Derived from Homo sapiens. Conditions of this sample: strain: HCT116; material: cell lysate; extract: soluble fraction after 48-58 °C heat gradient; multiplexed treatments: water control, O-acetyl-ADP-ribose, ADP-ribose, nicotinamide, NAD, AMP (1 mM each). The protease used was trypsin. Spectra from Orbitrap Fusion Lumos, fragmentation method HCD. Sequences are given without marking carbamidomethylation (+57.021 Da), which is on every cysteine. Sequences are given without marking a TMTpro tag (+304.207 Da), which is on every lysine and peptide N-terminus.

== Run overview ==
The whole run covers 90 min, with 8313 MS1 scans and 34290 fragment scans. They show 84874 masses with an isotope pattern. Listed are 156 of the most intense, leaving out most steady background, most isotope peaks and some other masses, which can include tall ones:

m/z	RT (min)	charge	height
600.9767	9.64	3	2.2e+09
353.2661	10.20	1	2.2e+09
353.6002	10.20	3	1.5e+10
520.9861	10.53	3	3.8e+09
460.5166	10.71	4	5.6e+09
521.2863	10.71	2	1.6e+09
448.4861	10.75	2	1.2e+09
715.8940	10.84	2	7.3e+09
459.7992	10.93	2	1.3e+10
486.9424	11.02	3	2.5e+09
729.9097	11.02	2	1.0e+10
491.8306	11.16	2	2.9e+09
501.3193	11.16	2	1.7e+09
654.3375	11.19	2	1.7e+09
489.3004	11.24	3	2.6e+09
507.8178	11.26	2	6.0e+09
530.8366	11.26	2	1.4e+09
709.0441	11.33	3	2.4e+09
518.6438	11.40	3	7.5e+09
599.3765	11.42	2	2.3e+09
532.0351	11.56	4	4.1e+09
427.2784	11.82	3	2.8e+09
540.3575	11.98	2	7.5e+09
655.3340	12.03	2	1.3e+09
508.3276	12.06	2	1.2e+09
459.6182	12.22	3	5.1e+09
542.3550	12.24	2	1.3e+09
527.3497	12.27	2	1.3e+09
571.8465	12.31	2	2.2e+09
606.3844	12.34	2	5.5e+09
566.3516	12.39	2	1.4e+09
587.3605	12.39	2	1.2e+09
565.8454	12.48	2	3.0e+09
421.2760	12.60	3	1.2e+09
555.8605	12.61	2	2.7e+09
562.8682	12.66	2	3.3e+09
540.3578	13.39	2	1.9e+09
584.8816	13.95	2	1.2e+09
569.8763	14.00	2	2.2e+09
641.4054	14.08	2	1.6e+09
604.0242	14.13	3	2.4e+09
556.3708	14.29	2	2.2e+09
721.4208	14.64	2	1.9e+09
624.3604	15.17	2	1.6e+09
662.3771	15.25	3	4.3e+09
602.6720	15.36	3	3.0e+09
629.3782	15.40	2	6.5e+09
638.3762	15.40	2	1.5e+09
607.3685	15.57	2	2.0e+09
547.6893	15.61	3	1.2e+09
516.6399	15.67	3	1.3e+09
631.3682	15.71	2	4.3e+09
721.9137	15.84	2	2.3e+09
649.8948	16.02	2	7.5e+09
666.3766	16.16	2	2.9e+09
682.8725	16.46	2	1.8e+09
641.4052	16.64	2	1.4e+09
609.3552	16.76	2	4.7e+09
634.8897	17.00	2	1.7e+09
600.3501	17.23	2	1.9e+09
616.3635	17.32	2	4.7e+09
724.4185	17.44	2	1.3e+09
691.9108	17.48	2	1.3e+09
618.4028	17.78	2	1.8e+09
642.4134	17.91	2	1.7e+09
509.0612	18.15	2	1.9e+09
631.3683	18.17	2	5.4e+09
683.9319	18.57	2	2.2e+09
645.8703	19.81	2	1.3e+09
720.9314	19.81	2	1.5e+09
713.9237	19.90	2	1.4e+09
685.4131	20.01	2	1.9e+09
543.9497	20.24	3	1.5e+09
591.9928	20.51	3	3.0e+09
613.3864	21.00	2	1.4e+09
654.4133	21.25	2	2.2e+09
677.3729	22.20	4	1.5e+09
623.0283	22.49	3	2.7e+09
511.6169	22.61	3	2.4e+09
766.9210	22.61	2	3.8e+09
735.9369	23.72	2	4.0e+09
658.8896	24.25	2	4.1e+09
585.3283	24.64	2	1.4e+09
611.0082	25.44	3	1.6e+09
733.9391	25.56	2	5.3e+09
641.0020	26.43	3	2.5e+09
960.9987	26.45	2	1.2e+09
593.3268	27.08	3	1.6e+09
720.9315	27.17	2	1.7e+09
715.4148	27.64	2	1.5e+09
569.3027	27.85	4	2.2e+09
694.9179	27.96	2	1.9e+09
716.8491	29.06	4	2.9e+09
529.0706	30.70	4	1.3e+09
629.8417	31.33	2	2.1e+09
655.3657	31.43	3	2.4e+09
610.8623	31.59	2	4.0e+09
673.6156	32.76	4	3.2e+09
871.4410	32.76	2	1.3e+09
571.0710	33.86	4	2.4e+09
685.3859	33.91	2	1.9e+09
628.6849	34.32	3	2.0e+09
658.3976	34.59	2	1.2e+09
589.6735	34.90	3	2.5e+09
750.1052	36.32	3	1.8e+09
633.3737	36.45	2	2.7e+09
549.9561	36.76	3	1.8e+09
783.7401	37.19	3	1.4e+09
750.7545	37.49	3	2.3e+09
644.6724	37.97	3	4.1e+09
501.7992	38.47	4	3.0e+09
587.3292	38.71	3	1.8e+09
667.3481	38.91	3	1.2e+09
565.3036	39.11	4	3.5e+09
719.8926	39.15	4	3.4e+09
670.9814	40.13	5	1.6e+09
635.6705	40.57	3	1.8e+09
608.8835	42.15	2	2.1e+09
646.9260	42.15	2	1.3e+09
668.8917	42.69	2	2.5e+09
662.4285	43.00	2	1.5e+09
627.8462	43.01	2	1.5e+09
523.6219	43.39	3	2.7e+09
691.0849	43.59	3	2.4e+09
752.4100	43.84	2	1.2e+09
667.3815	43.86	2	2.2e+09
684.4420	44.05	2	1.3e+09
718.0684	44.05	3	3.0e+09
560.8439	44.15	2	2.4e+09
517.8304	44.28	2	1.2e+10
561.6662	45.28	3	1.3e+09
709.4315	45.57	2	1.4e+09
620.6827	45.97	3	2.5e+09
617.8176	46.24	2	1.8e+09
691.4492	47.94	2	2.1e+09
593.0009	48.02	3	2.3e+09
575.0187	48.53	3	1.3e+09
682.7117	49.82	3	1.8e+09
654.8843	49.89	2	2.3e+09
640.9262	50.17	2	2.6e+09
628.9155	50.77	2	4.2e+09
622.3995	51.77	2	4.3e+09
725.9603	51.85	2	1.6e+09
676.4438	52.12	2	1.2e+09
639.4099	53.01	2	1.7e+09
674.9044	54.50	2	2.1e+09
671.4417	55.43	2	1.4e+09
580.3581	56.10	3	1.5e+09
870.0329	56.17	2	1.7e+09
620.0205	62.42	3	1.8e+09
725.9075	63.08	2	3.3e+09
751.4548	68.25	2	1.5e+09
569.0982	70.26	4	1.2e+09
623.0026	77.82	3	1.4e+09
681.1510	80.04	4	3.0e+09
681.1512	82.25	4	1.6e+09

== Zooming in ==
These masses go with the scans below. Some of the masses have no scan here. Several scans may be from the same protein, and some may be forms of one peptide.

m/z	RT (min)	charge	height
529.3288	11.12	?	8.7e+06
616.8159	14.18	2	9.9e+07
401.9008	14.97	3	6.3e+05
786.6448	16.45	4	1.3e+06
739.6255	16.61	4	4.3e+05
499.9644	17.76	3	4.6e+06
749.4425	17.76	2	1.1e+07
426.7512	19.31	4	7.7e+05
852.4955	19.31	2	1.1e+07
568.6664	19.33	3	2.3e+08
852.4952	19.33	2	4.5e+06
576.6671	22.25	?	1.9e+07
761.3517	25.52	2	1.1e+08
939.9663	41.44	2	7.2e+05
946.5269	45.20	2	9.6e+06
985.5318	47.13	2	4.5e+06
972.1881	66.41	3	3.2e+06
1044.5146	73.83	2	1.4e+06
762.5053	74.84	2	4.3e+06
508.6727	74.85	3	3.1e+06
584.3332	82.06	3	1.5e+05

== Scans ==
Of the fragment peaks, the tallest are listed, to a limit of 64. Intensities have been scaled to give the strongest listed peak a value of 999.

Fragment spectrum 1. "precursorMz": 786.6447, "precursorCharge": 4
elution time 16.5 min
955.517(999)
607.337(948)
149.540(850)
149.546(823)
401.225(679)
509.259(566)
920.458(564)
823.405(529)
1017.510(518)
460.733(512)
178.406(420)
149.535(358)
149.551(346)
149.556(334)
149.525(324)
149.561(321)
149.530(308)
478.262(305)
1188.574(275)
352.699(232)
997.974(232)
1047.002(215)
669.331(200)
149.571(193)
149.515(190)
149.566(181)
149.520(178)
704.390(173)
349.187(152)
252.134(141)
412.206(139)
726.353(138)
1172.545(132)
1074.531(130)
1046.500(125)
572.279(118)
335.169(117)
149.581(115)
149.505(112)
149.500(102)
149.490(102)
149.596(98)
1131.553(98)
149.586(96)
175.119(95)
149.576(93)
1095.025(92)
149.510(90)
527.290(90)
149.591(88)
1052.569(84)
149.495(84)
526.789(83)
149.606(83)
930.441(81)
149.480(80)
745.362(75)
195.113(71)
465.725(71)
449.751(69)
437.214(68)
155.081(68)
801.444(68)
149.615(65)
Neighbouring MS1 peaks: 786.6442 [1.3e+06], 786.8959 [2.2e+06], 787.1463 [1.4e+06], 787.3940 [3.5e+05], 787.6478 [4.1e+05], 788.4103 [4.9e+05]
Interpreted peaks: 155.081 = internal GP | 175.119 = y1 | 195.113 = internal PP | 252.134 = internal GPP | 335.169 = y7++ | 349.187 = internal GPPP | 412.206 = y9++ | 437.214 = internal PPAGGG | 460.733 = y10++ | 509.259 = y11++ | 572.279 = y6 | 607.337 = b4 | 669.331 = y7 | 704.390 = b5 | 726.353 = y8 | 801.444 = b6 | 823.405 = y9 | 920.458 = y10 | 955.517 = b8 | 997.974 = y26++ | 1017.510 = y11 | 1046.500 = y27++ | 1047.002 = y27++ isotope | 1052.569 = b9 | 1074.531 = y12 | 1095.025 = y28++ | 1131.553 = y13 | 1188.574 = y14
Match: STGGPPPGPPPPAGGGGGAGGAGGGPPPGPPGAGDR (90%)
Source protein: Far upstream element-binding protein 2 (KHSRP, Q92945)

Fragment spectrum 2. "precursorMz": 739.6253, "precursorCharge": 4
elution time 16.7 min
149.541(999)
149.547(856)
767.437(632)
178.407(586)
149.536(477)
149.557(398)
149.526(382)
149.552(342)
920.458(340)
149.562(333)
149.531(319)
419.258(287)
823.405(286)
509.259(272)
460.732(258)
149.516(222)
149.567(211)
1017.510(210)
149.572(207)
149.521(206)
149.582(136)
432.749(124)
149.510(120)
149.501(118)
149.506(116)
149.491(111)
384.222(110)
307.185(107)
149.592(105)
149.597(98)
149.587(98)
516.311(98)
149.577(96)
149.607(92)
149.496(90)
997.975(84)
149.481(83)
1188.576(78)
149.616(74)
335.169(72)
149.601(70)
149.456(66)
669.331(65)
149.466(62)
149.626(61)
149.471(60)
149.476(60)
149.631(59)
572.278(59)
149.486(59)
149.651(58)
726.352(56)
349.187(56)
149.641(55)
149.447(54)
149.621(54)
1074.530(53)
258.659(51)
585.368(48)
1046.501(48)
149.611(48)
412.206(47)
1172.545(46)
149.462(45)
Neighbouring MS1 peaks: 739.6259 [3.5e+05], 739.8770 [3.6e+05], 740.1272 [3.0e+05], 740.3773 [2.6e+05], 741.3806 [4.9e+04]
Against scan 1, this peptide measures about 188.08 Da lighter. Shared peaks include scan 1's y10, y10++, y11, y11++, y12, y14, y26++ and y27++. Shifted by that mass: scan 1's b4 to 419.258 (b2 here), b5 to 516.311 (b3 here), b8 to 767.437 (b6 here).
Interpreted peaks: 335.169 = y7++ | 349.187 = internal GPPP | 412.206 = y9++ | 419.258 = b2 | 460.732 = y10++ | 509.259 = y11++ | 516.311 = b3 | 572.278 = y6 | 669.331 = y7 | 726.352 = y8 | 767.437 = b6 | 823.405 = y9 | 920.458 = y10 | 997.975 = y26++ | 1017.510 = y11 | 1046.501 = y27++ | 1074.530 = y12 | 1188.576 = y14
Match: GGPPPGPPPPAGGGGGAGGAGGGPPPGPPGAGDR (90%)
Source protein: Far upstream element-binding protein 2 (KHSRP, Q92945)

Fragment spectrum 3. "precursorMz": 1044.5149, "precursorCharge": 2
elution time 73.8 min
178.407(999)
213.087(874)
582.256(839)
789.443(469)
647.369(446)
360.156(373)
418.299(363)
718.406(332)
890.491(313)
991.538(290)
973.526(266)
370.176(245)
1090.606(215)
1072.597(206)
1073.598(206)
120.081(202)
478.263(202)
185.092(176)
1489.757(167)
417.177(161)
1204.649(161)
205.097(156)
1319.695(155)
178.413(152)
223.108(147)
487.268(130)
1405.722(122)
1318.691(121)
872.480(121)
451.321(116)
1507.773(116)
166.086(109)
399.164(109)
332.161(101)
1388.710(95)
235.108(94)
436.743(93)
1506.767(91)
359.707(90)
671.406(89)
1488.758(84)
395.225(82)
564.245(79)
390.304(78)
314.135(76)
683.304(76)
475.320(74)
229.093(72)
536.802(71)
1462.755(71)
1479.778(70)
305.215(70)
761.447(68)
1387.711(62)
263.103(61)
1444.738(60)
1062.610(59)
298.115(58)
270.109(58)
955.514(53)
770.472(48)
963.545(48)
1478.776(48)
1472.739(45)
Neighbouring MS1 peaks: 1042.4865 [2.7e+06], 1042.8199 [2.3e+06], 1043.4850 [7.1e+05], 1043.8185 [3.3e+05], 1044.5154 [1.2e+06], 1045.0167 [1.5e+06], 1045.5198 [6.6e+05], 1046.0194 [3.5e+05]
Interpreted peaks: 120.081 = Imm-F | 166.086 = y1 | 185.092 = internal PD-CO | 205.097 = y2-H2O | 213.087 = internal PD | 223.108 = y2 | 229.093 = internal NN | 235.108 = internal DF-CO | 263.103 = internal DF | 305.215 = tag ion | 314.135 = internal TPD | 360.156 = internal PDF | 370.176 = y3 | 390.304 = a1 | 417.177 = internal PDFG | 418.299 = b1 | 475.320 = b2 | 564.245 = y5-H2O | 582.256 = y5 | 647.369 = b4 | 683.304 = y6 | 718.406 = b5 | 761.447 = a6 | 789.443 = b6 | 872.480 = b7-H2O | 890.491 = b7 | 963.545 = a8 | 973.526 = b8-H2O | 991.538 = b8 | 1062.610 = a9 | 1072.597 = b9-H2O | 1073.598 = b9-H2O isotope | 1090.606 = b9 | 1204.649 = b10 | 1318.691 = b11 | 1319.695 = b11 isotope | 1387.711 = b12-H2O | 1388.710 = b12-NH3 | 1405.722 = b12 | 1478.776 = a13 | 1479.778 = a13 isotope | 1488.758 = b13-H2O | 1489.757 = b13-NH3 | 1506.767 = b13 | 1507.773 = b13 isotope
Match: IGGDAATTVNNSTPDFGF (99%)
Source protein: Far upstream element-binding protein 2 (KHSRP, Q92945)

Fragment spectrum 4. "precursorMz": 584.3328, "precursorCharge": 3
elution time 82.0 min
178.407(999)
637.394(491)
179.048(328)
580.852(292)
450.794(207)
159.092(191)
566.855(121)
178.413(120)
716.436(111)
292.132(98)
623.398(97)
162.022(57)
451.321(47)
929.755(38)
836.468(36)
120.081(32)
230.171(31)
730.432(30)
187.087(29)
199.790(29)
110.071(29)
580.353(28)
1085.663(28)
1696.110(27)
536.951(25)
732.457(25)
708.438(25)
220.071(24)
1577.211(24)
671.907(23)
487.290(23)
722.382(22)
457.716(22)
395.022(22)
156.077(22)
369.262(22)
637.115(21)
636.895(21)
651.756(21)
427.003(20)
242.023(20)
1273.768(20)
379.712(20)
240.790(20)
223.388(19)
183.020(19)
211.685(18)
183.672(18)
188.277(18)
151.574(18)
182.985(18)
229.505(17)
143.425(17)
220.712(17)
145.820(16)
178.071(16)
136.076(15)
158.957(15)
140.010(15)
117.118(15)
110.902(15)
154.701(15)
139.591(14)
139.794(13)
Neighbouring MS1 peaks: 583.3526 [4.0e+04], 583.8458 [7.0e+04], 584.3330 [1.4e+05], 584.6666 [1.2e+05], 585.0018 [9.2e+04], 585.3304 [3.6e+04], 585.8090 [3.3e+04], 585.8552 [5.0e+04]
Interpreted peaks: 136.076 = Imm-Y | 159.092 = Imm-W | 179.048 = y1 | 292.132 = y2 | 369.262 = b1++ | 450.794 = b2++ | 580.852 = b4++ | 637.394 = b5++ | 730.432 = b6++ | 1273.768 = b5
Match: KYPYLWLC (99%)
Source protein: Asparagine synthetase [glutamine-hydrolyzing] (ASNS, P08243)

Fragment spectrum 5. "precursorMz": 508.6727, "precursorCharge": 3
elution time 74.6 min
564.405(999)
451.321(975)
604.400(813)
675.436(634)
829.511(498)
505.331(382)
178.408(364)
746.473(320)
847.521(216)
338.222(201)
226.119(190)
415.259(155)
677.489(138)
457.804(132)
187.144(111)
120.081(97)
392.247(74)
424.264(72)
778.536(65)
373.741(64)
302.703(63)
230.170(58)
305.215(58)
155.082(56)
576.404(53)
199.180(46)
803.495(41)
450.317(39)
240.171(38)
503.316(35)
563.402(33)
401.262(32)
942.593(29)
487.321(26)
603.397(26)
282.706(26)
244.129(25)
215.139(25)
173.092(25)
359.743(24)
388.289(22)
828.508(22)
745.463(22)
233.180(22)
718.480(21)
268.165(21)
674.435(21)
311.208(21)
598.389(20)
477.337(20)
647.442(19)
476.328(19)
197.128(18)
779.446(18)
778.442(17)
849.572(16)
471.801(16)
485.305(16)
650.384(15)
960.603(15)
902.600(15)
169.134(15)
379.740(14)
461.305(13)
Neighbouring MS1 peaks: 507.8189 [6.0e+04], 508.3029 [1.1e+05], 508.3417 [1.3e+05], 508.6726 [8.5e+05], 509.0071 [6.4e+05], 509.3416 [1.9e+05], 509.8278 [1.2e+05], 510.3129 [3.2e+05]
Interpreted peaks: 155.082 = internal AT-H2O | 173.092 = internal AT | 187.144 = internal TL-CO | 197.128 = internal TL-H2O | 215.139 = internal TL | 226.119 = internal AAT-H2O | 244.129 = internal AAT | 282.706 = y2++ | 305.215 = tag ion | 392.247 = b1 | 451.321 = y1 | 477.337 = a2 | 487.321 = b2-H2O | 505.331 = b2 | 564.405 = y2 | 576.404 = a3 | 604.400 = b3 | 647.442 = a4 | 675.436 = b4 | 677.489 = y3 | 718.480 = a5 | 746.473 = b5 | 778.536 = y4 | 829.511 = b6-H2O | 847.521 = b6 | 849.572 = y5 | 902.600 = y6-H2O | 942.593 = b7-H2O | 960.603 = b7
Match: SLVAATLLK (99%)
Source protein: Asparagine synthetase [glutamine-hydrolyzing] (ASNS, P08243)

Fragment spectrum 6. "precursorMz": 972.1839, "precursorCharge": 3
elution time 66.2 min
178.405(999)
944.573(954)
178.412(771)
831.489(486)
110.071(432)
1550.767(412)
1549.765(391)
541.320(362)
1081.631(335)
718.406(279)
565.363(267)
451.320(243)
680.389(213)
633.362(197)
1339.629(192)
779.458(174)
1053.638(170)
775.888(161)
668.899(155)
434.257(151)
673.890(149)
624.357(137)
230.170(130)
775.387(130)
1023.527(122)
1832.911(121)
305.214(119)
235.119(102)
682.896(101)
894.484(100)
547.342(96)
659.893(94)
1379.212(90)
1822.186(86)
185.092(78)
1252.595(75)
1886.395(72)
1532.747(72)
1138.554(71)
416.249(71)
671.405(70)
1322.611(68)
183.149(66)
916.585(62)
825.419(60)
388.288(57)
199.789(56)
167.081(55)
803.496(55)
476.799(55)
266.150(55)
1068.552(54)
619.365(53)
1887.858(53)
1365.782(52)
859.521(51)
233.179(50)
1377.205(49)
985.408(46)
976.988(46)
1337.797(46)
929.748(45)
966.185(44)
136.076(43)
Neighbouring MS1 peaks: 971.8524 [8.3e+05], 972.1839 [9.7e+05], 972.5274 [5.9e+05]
Interpreted peaks: 110.071 = Imm-H | 167.081 = internal PS-H2O | 185.092 = internal PS | 235.119 = internal HP | 305.214 = tag ion | 434.257 = b1 | 451.320 = y1 | 541.320 = b7++ | 547.342 = b2 | 565.363 = y2 | 624.357 = b9-H2O++ | 633.362 = b9++ | 673.890 = b10-H2O++ | 680.389 = y3 | 682.896 = b10++ | 718.406 = b4 | 775.387 = y11++ | 775.888 = y11++ isotope | 779.458 = y4 | 803.496 = a5 | 831.489 = b5 | 894.484 = y5 | 944.573 = b6 | 966.185 = prec-NH3+++ | 976.988 = y15-NH3++ | 1023.527 = y6 | 1053.638 = a7 | 1081.631 = b7 | 1138.554 = y7 | 1252.595 = y8 | 1322.611 = y9-NH3 | 1339.629 = y9 | 1532.747 = y11-NH3 | 1549.765 = y11 | 1550.767 = y11 isotope | 1832.911 = y14
Match: EIGNLLHPSVPISNDEDVDNK selected as M+1 (85%)
Source protein: Serine--tRNA ligase, cytoplasmic (SARS1, P49591)

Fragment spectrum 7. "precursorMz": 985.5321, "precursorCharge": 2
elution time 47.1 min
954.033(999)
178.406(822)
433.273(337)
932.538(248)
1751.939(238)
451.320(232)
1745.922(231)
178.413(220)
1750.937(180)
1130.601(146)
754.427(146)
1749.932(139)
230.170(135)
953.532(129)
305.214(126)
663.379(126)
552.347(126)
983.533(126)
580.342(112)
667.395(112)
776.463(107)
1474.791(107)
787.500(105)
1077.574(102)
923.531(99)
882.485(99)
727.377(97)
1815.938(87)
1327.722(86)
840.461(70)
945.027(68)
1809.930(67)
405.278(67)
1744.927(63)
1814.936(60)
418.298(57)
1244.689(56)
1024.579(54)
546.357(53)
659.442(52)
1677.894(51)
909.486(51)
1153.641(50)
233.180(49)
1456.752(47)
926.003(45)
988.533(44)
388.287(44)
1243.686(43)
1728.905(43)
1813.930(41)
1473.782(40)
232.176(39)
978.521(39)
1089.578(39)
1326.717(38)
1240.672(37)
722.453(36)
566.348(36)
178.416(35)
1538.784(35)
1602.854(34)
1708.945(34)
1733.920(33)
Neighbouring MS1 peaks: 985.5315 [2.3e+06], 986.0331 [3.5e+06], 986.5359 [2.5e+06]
Interpreted peaks: 305.214 = tag ion | 405.278 = a1 | 433.273 = b1 | 451.320 = y1 | 552.347 = a2 | 580.342 = b2 | 663.379 = b3-CH4SO | 667.395 = y3 | 727.377 = b3 | 754.427 = y4 | 776.463 = b4-CH4SO | 840.461 = b4 | 882.485 = y5 | 923.531 = b5-CH4SO | 953.532 = prec-CH4SO++ | 983.533 = y6 | 1024.579 = b6-CH4SO | 1130.601 = y7 | 1243.686 = y8 | 1244.689 = y8 isotope | 1326.717 = y9-CH4SO | 1473.782 = y10-CH4SO
Match: QFM(ox)IFTQSSEK (99%)
Source protein: DCN1-like protein 1 (DCUN1D1, Q96GG9)

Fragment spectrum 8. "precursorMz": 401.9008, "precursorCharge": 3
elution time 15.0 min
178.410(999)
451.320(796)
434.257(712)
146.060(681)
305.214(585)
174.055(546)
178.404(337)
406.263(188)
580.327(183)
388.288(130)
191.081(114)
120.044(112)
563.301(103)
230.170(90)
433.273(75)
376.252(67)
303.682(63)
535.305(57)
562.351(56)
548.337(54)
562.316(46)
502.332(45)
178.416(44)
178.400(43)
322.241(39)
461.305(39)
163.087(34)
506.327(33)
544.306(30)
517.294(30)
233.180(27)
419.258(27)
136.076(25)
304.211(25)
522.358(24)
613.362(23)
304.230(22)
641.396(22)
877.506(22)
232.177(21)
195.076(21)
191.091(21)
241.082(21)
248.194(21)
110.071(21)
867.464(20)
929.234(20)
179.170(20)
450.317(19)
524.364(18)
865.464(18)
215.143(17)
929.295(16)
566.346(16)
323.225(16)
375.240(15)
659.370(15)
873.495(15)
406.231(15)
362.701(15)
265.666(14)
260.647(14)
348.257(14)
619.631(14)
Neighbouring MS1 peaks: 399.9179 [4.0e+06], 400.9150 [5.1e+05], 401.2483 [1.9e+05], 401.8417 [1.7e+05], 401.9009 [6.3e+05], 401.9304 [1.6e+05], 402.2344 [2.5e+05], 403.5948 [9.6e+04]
Interpreted peaks: no assignments
Match: not identified

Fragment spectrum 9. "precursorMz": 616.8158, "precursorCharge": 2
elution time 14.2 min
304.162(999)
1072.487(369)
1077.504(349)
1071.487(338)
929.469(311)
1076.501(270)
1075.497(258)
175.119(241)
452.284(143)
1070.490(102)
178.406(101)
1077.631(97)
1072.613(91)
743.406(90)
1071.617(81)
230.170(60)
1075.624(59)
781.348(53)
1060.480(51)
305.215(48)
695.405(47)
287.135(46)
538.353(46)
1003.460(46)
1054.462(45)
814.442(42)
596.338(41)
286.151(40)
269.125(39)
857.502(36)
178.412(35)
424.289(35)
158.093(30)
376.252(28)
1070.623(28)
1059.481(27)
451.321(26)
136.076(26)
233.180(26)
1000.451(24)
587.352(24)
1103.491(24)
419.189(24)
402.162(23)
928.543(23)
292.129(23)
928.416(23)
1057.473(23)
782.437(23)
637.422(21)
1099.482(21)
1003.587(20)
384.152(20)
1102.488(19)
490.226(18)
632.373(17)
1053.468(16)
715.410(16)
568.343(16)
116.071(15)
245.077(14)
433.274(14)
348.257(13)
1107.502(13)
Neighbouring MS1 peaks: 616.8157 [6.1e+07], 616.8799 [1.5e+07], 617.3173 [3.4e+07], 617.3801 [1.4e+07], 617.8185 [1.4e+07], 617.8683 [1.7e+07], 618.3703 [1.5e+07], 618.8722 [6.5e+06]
Interpreted peaks: 136.076 = Imm-Y | 158.093 = y1-NH3 | 175.119 = y1 | 245.077 = internal DE | 286.151 = y2-H2O | 287.135 = y2-NH3 | 292.129 = internal YQ | 304.162 = y2 | 305.215 = tag ion | 402.162 = y3-NH3 | 419.189 = y3 | 424.289 = a1 | 452.284 = b1 | 490.226 = y4 | 587.352 = a2 | 715.410 = a3 | 743.406 = b3 | 781.348 = y6 | 814.442 = b4 | 929.469 = b5
Match: FYQADER (98%)
Source protein: Lysosome membrane protein 2 (SCARB2, Q14108)

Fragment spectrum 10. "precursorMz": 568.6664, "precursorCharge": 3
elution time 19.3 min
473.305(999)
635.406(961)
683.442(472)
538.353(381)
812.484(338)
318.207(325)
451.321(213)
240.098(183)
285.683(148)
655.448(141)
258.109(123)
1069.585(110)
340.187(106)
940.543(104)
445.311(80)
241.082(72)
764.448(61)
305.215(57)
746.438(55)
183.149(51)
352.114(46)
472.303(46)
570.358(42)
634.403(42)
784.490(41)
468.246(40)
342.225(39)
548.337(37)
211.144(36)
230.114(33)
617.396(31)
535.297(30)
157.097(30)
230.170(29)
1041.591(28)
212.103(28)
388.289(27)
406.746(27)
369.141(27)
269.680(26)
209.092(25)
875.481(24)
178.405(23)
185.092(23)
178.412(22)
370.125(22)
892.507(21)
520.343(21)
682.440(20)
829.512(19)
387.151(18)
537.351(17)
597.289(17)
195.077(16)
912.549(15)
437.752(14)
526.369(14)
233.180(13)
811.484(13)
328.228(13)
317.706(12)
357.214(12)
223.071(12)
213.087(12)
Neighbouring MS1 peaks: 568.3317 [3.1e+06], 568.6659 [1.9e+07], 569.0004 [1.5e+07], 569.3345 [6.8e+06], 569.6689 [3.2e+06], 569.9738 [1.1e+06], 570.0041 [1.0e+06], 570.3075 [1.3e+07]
Interpreted peaks: 157.097 = internal PS-CO | 183.149 = internal PI-CO | 185.092 = internal PS | 211.144 = internal PI | 230.114 = internal EQ-CO | 240.098 = internal EQ-H2O | 258.109 = internal EQ | 269.680 = y2++ | 305.215 = tag ion | 318.207 = y3++ | 340.187 = internal PIE | 369.141 = internal EQE-H2O | 387.151 = internal EQE | 437.752 = y5-H2O++ | 445.311 = a2 | 451.321 = y1 | 468.246 = internal PIEQ | 473.305 = b2 | 520.343 = y2-H2O | 538.353 = y2 | 570.358 = b3 | 597.289 = internal PIEQE | 617.396 = y3-H2O | 635.406 = y3 | 655.448 = a4 | 683.442 = b4 | 746.438 = y4-H2O | 764.448 = y4 | 784.490 = a5 | 812.484 = b5 | 875.481 = y5-NH3 | 892.507 = y5 | 912.549 = a6 | 940.543 = b6 | 1041.591 = a7 | 1069.585 = b7
Match: PAPIEQEPSK (99%)
Source protein: Serine--tRNA ligase, cytoplasmic (SARS1, P49591)

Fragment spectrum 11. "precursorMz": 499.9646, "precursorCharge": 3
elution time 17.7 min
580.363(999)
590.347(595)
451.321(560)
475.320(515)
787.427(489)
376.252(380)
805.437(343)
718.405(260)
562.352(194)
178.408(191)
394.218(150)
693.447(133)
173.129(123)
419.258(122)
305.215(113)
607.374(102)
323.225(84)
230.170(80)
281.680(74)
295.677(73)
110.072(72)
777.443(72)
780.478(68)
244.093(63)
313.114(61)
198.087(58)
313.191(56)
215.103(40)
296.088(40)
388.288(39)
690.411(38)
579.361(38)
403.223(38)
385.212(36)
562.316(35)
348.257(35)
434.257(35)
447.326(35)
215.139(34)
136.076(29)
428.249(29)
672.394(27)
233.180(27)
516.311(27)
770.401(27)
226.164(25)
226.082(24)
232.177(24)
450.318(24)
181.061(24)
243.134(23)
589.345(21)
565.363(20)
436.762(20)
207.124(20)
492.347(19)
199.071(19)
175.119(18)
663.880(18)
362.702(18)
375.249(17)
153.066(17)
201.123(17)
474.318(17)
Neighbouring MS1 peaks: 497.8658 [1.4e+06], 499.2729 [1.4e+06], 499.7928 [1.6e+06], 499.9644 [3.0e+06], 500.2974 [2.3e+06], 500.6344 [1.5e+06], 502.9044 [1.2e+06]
Interpreted peaks: 173.129 = internal SI-CO | 201.123 = internal SI | 215.103 = internal VD | 215.139 = internal IE-CO | 226.164 = y1++ | 243.134 = internal IE | 244.093 = internal DQ | 281.680 = y2-H2O++ | 305.215 = tag ion | 348.257 = a1 | 376.252 = b1 | 447.326 = a2 | 451.321 = y1 | 475.320 = b2 | 562.352 = a3 | 580.363 = y2 | 590.347 = b3 | 690.411 = a4 | 693.447 = y3 | 718.405 = b4 | 777.443 = a5 | 780.478 = y4 | 787.427 = b5-H2O | 805.437 = b5
Match: AVDQSIEK (99%)
Source protein: Lysosome membrane protein 2 (SCARB2, Q14108)

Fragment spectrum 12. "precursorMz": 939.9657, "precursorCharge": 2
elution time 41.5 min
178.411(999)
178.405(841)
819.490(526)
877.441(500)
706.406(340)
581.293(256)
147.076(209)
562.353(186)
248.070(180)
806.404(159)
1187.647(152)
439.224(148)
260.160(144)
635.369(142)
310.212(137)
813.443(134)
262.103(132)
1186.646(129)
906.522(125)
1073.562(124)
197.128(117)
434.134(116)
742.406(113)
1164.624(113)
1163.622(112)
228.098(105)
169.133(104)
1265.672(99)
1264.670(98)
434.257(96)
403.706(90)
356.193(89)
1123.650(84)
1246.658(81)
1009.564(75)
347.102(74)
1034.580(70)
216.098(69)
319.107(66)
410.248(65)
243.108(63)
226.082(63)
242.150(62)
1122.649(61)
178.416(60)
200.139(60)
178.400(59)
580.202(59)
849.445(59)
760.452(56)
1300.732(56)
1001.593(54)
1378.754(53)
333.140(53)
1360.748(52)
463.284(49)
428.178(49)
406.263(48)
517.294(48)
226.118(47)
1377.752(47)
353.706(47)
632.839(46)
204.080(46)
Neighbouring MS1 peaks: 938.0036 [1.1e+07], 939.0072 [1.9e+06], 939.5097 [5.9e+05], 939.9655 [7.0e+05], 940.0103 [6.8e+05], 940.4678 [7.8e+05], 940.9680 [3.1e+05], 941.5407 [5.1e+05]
Interpreted peaks: 147.076 = y1 | 262.103 = y2 | 310.212 = internal PVL | 319.107 = internal SCA | 333.140 = y3 | 347.102 = internal CAD | 406.263 = a1 | 434.134 = internal SCAD | 434.257 = b1 | 517.294 = b2-CH4SO | 580.202 = y5 | 581.293 = b2 | 742.406 = b4-CH4SO | 806.404 = b4 | 813.443 = b5-CH4SO | 849.445 = a5 | 877.441 = b5 | 1009.564 = b7-CH4SO | 1073.562 = b7 | 1122.649 = b8-CH4SO | 1123.650 = b8-CH4SO isotope | 1186.646 = b8 | 1187.647 = b8 isotope
Match: EM(ox)PQAPVLISCADQ (99%)
Source protein: HMG box transcription factor BBX (BBX, Q8WY36)

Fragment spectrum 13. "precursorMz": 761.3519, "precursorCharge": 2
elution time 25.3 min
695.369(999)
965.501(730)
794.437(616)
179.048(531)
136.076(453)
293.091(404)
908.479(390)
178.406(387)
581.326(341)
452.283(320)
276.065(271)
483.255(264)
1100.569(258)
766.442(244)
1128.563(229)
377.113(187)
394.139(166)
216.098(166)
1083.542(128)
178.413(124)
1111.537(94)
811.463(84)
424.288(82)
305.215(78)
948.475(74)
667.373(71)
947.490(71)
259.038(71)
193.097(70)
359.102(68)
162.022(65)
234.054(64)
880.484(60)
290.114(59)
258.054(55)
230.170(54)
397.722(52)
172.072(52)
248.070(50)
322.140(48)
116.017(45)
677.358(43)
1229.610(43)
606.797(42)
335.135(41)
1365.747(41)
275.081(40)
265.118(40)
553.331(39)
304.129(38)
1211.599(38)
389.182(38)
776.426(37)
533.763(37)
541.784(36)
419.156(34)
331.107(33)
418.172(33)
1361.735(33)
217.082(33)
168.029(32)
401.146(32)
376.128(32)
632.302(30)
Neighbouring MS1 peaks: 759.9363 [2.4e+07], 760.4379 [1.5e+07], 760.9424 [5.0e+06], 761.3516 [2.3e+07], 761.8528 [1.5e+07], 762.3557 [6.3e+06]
Interpreted peaks: 136.076 = Imm-Y | 172.072 = internal NG | 179.048 = y1 | 216.098 = internal TN | 265.118 = internal YT | 275.081 = y2-H2O | 276.065 = y2-NH3 | 293.091 = y2 | 304.129 = internal GYT-H2O | 305.215 = tag ion | 322.140 = internal GYT | 335.135 = internal NGY | 376.128 = y3-H2O | 377.113 = y3-NH3 | 394.139 = y3 | 424.288 = a1 | 452.283 = b1 | 553.331 = a2 | 581.326 = b2 | 667.373 = a3 | 677.358 = b3-H2O | 695.369 = b3 | 766.442 = a4 | 776.426 = b4-H2O | 794.437 = b4 | 880.484 = a5 | 908.479 = b5 | 947.490 = b6-H2O | 948.475 = b6-NH3 | 965.501 = b6 | 1100.569 = a7 | 1111.537 = b7-NH3 | 1128.563 = b7 | 1211.599 = b8-H2O | 1229.610 = b8
Match: FENVNGYTNC (99%)
Source protein: Asparagine synthetase [glutamine-hydrolyzing] (ASNS, P08243)

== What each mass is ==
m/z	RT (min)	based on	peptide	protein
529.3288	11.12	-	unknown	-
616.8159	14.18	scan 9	FYQADER	SCARB2
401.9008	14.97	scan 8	unknown	-
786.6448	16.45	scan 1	STGGPPPGPPPPAGGGGGAGGAGGGPPPGPPGAGDR	KHSRP
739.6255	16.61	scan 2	GGPPPGPPPPAGGGGGAGGAGGGPPPGPPGAGDR	KHSRP
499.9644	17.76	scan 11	AVDQSIEK	SCARB2
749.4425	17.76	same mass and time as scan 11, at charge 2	AVDQSIEK	SCARB2
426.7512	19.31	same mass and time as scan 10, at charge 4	PAPIEQEPSK	SARS1
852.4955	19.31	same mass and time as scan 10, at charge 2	PAPIEQEPSK	SARS1
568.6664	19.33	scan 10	PAPIEQEPSK	SARS1
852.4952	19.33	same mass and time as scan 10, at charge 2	PAPIEQEPSK	SARS1
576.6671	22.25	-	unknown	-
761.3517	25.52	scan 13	FENVNGYTNC	ASNS
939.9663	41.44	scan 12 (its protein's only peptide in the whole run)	EM(ox)PQAPVLISCADQ	BBX (rests on one peptide)
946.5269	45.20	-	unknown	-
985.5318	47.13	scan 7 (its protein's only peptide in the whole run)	QFM(ox)IFTQSSEK	DCUN1D1 (rests on one peptide)
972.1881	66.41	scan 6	EIGNLLHPSVPISNDEDVDNK selected as M+1	SARS1
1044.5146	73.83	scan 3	IGGDAATTVNNSTPDFGF	KHSRP
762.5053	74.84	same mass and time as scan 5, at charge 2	SLVAATLLK	ASNS
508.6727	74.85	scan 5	SLVAATLLK	ASNS
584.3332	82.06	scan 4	KYPYLWLC	ASNS

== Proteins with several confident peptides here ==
- Scans 1, 2 and 3: 3 peptides of Far upstream element-binding protein 2 (KHSRP, Q92945). These scans cover residues 5-40 and 88-105 of its 711 residues.
- Scans 4, 5 and 13: 3 peptides of Asparagine synthetase [glutamine-hydrolyzing] (ASNS, P08243). These scans cover residues 34-43, 66-73 and 264-272 of its 561 residues.
- Scans 6 and 10: 2 peptides of Serine--tRNA ligase, cytoplasmic (SARS1, P49591). These scans cover residues 134-154 and 473-482 of its 514 residues.
- Scans 9 and 11: 2 peptides of Lysosome membrane protein 2 (SCARB2, Q14108). These scans cover residues 32-39 and 342-348 of its 478 residues.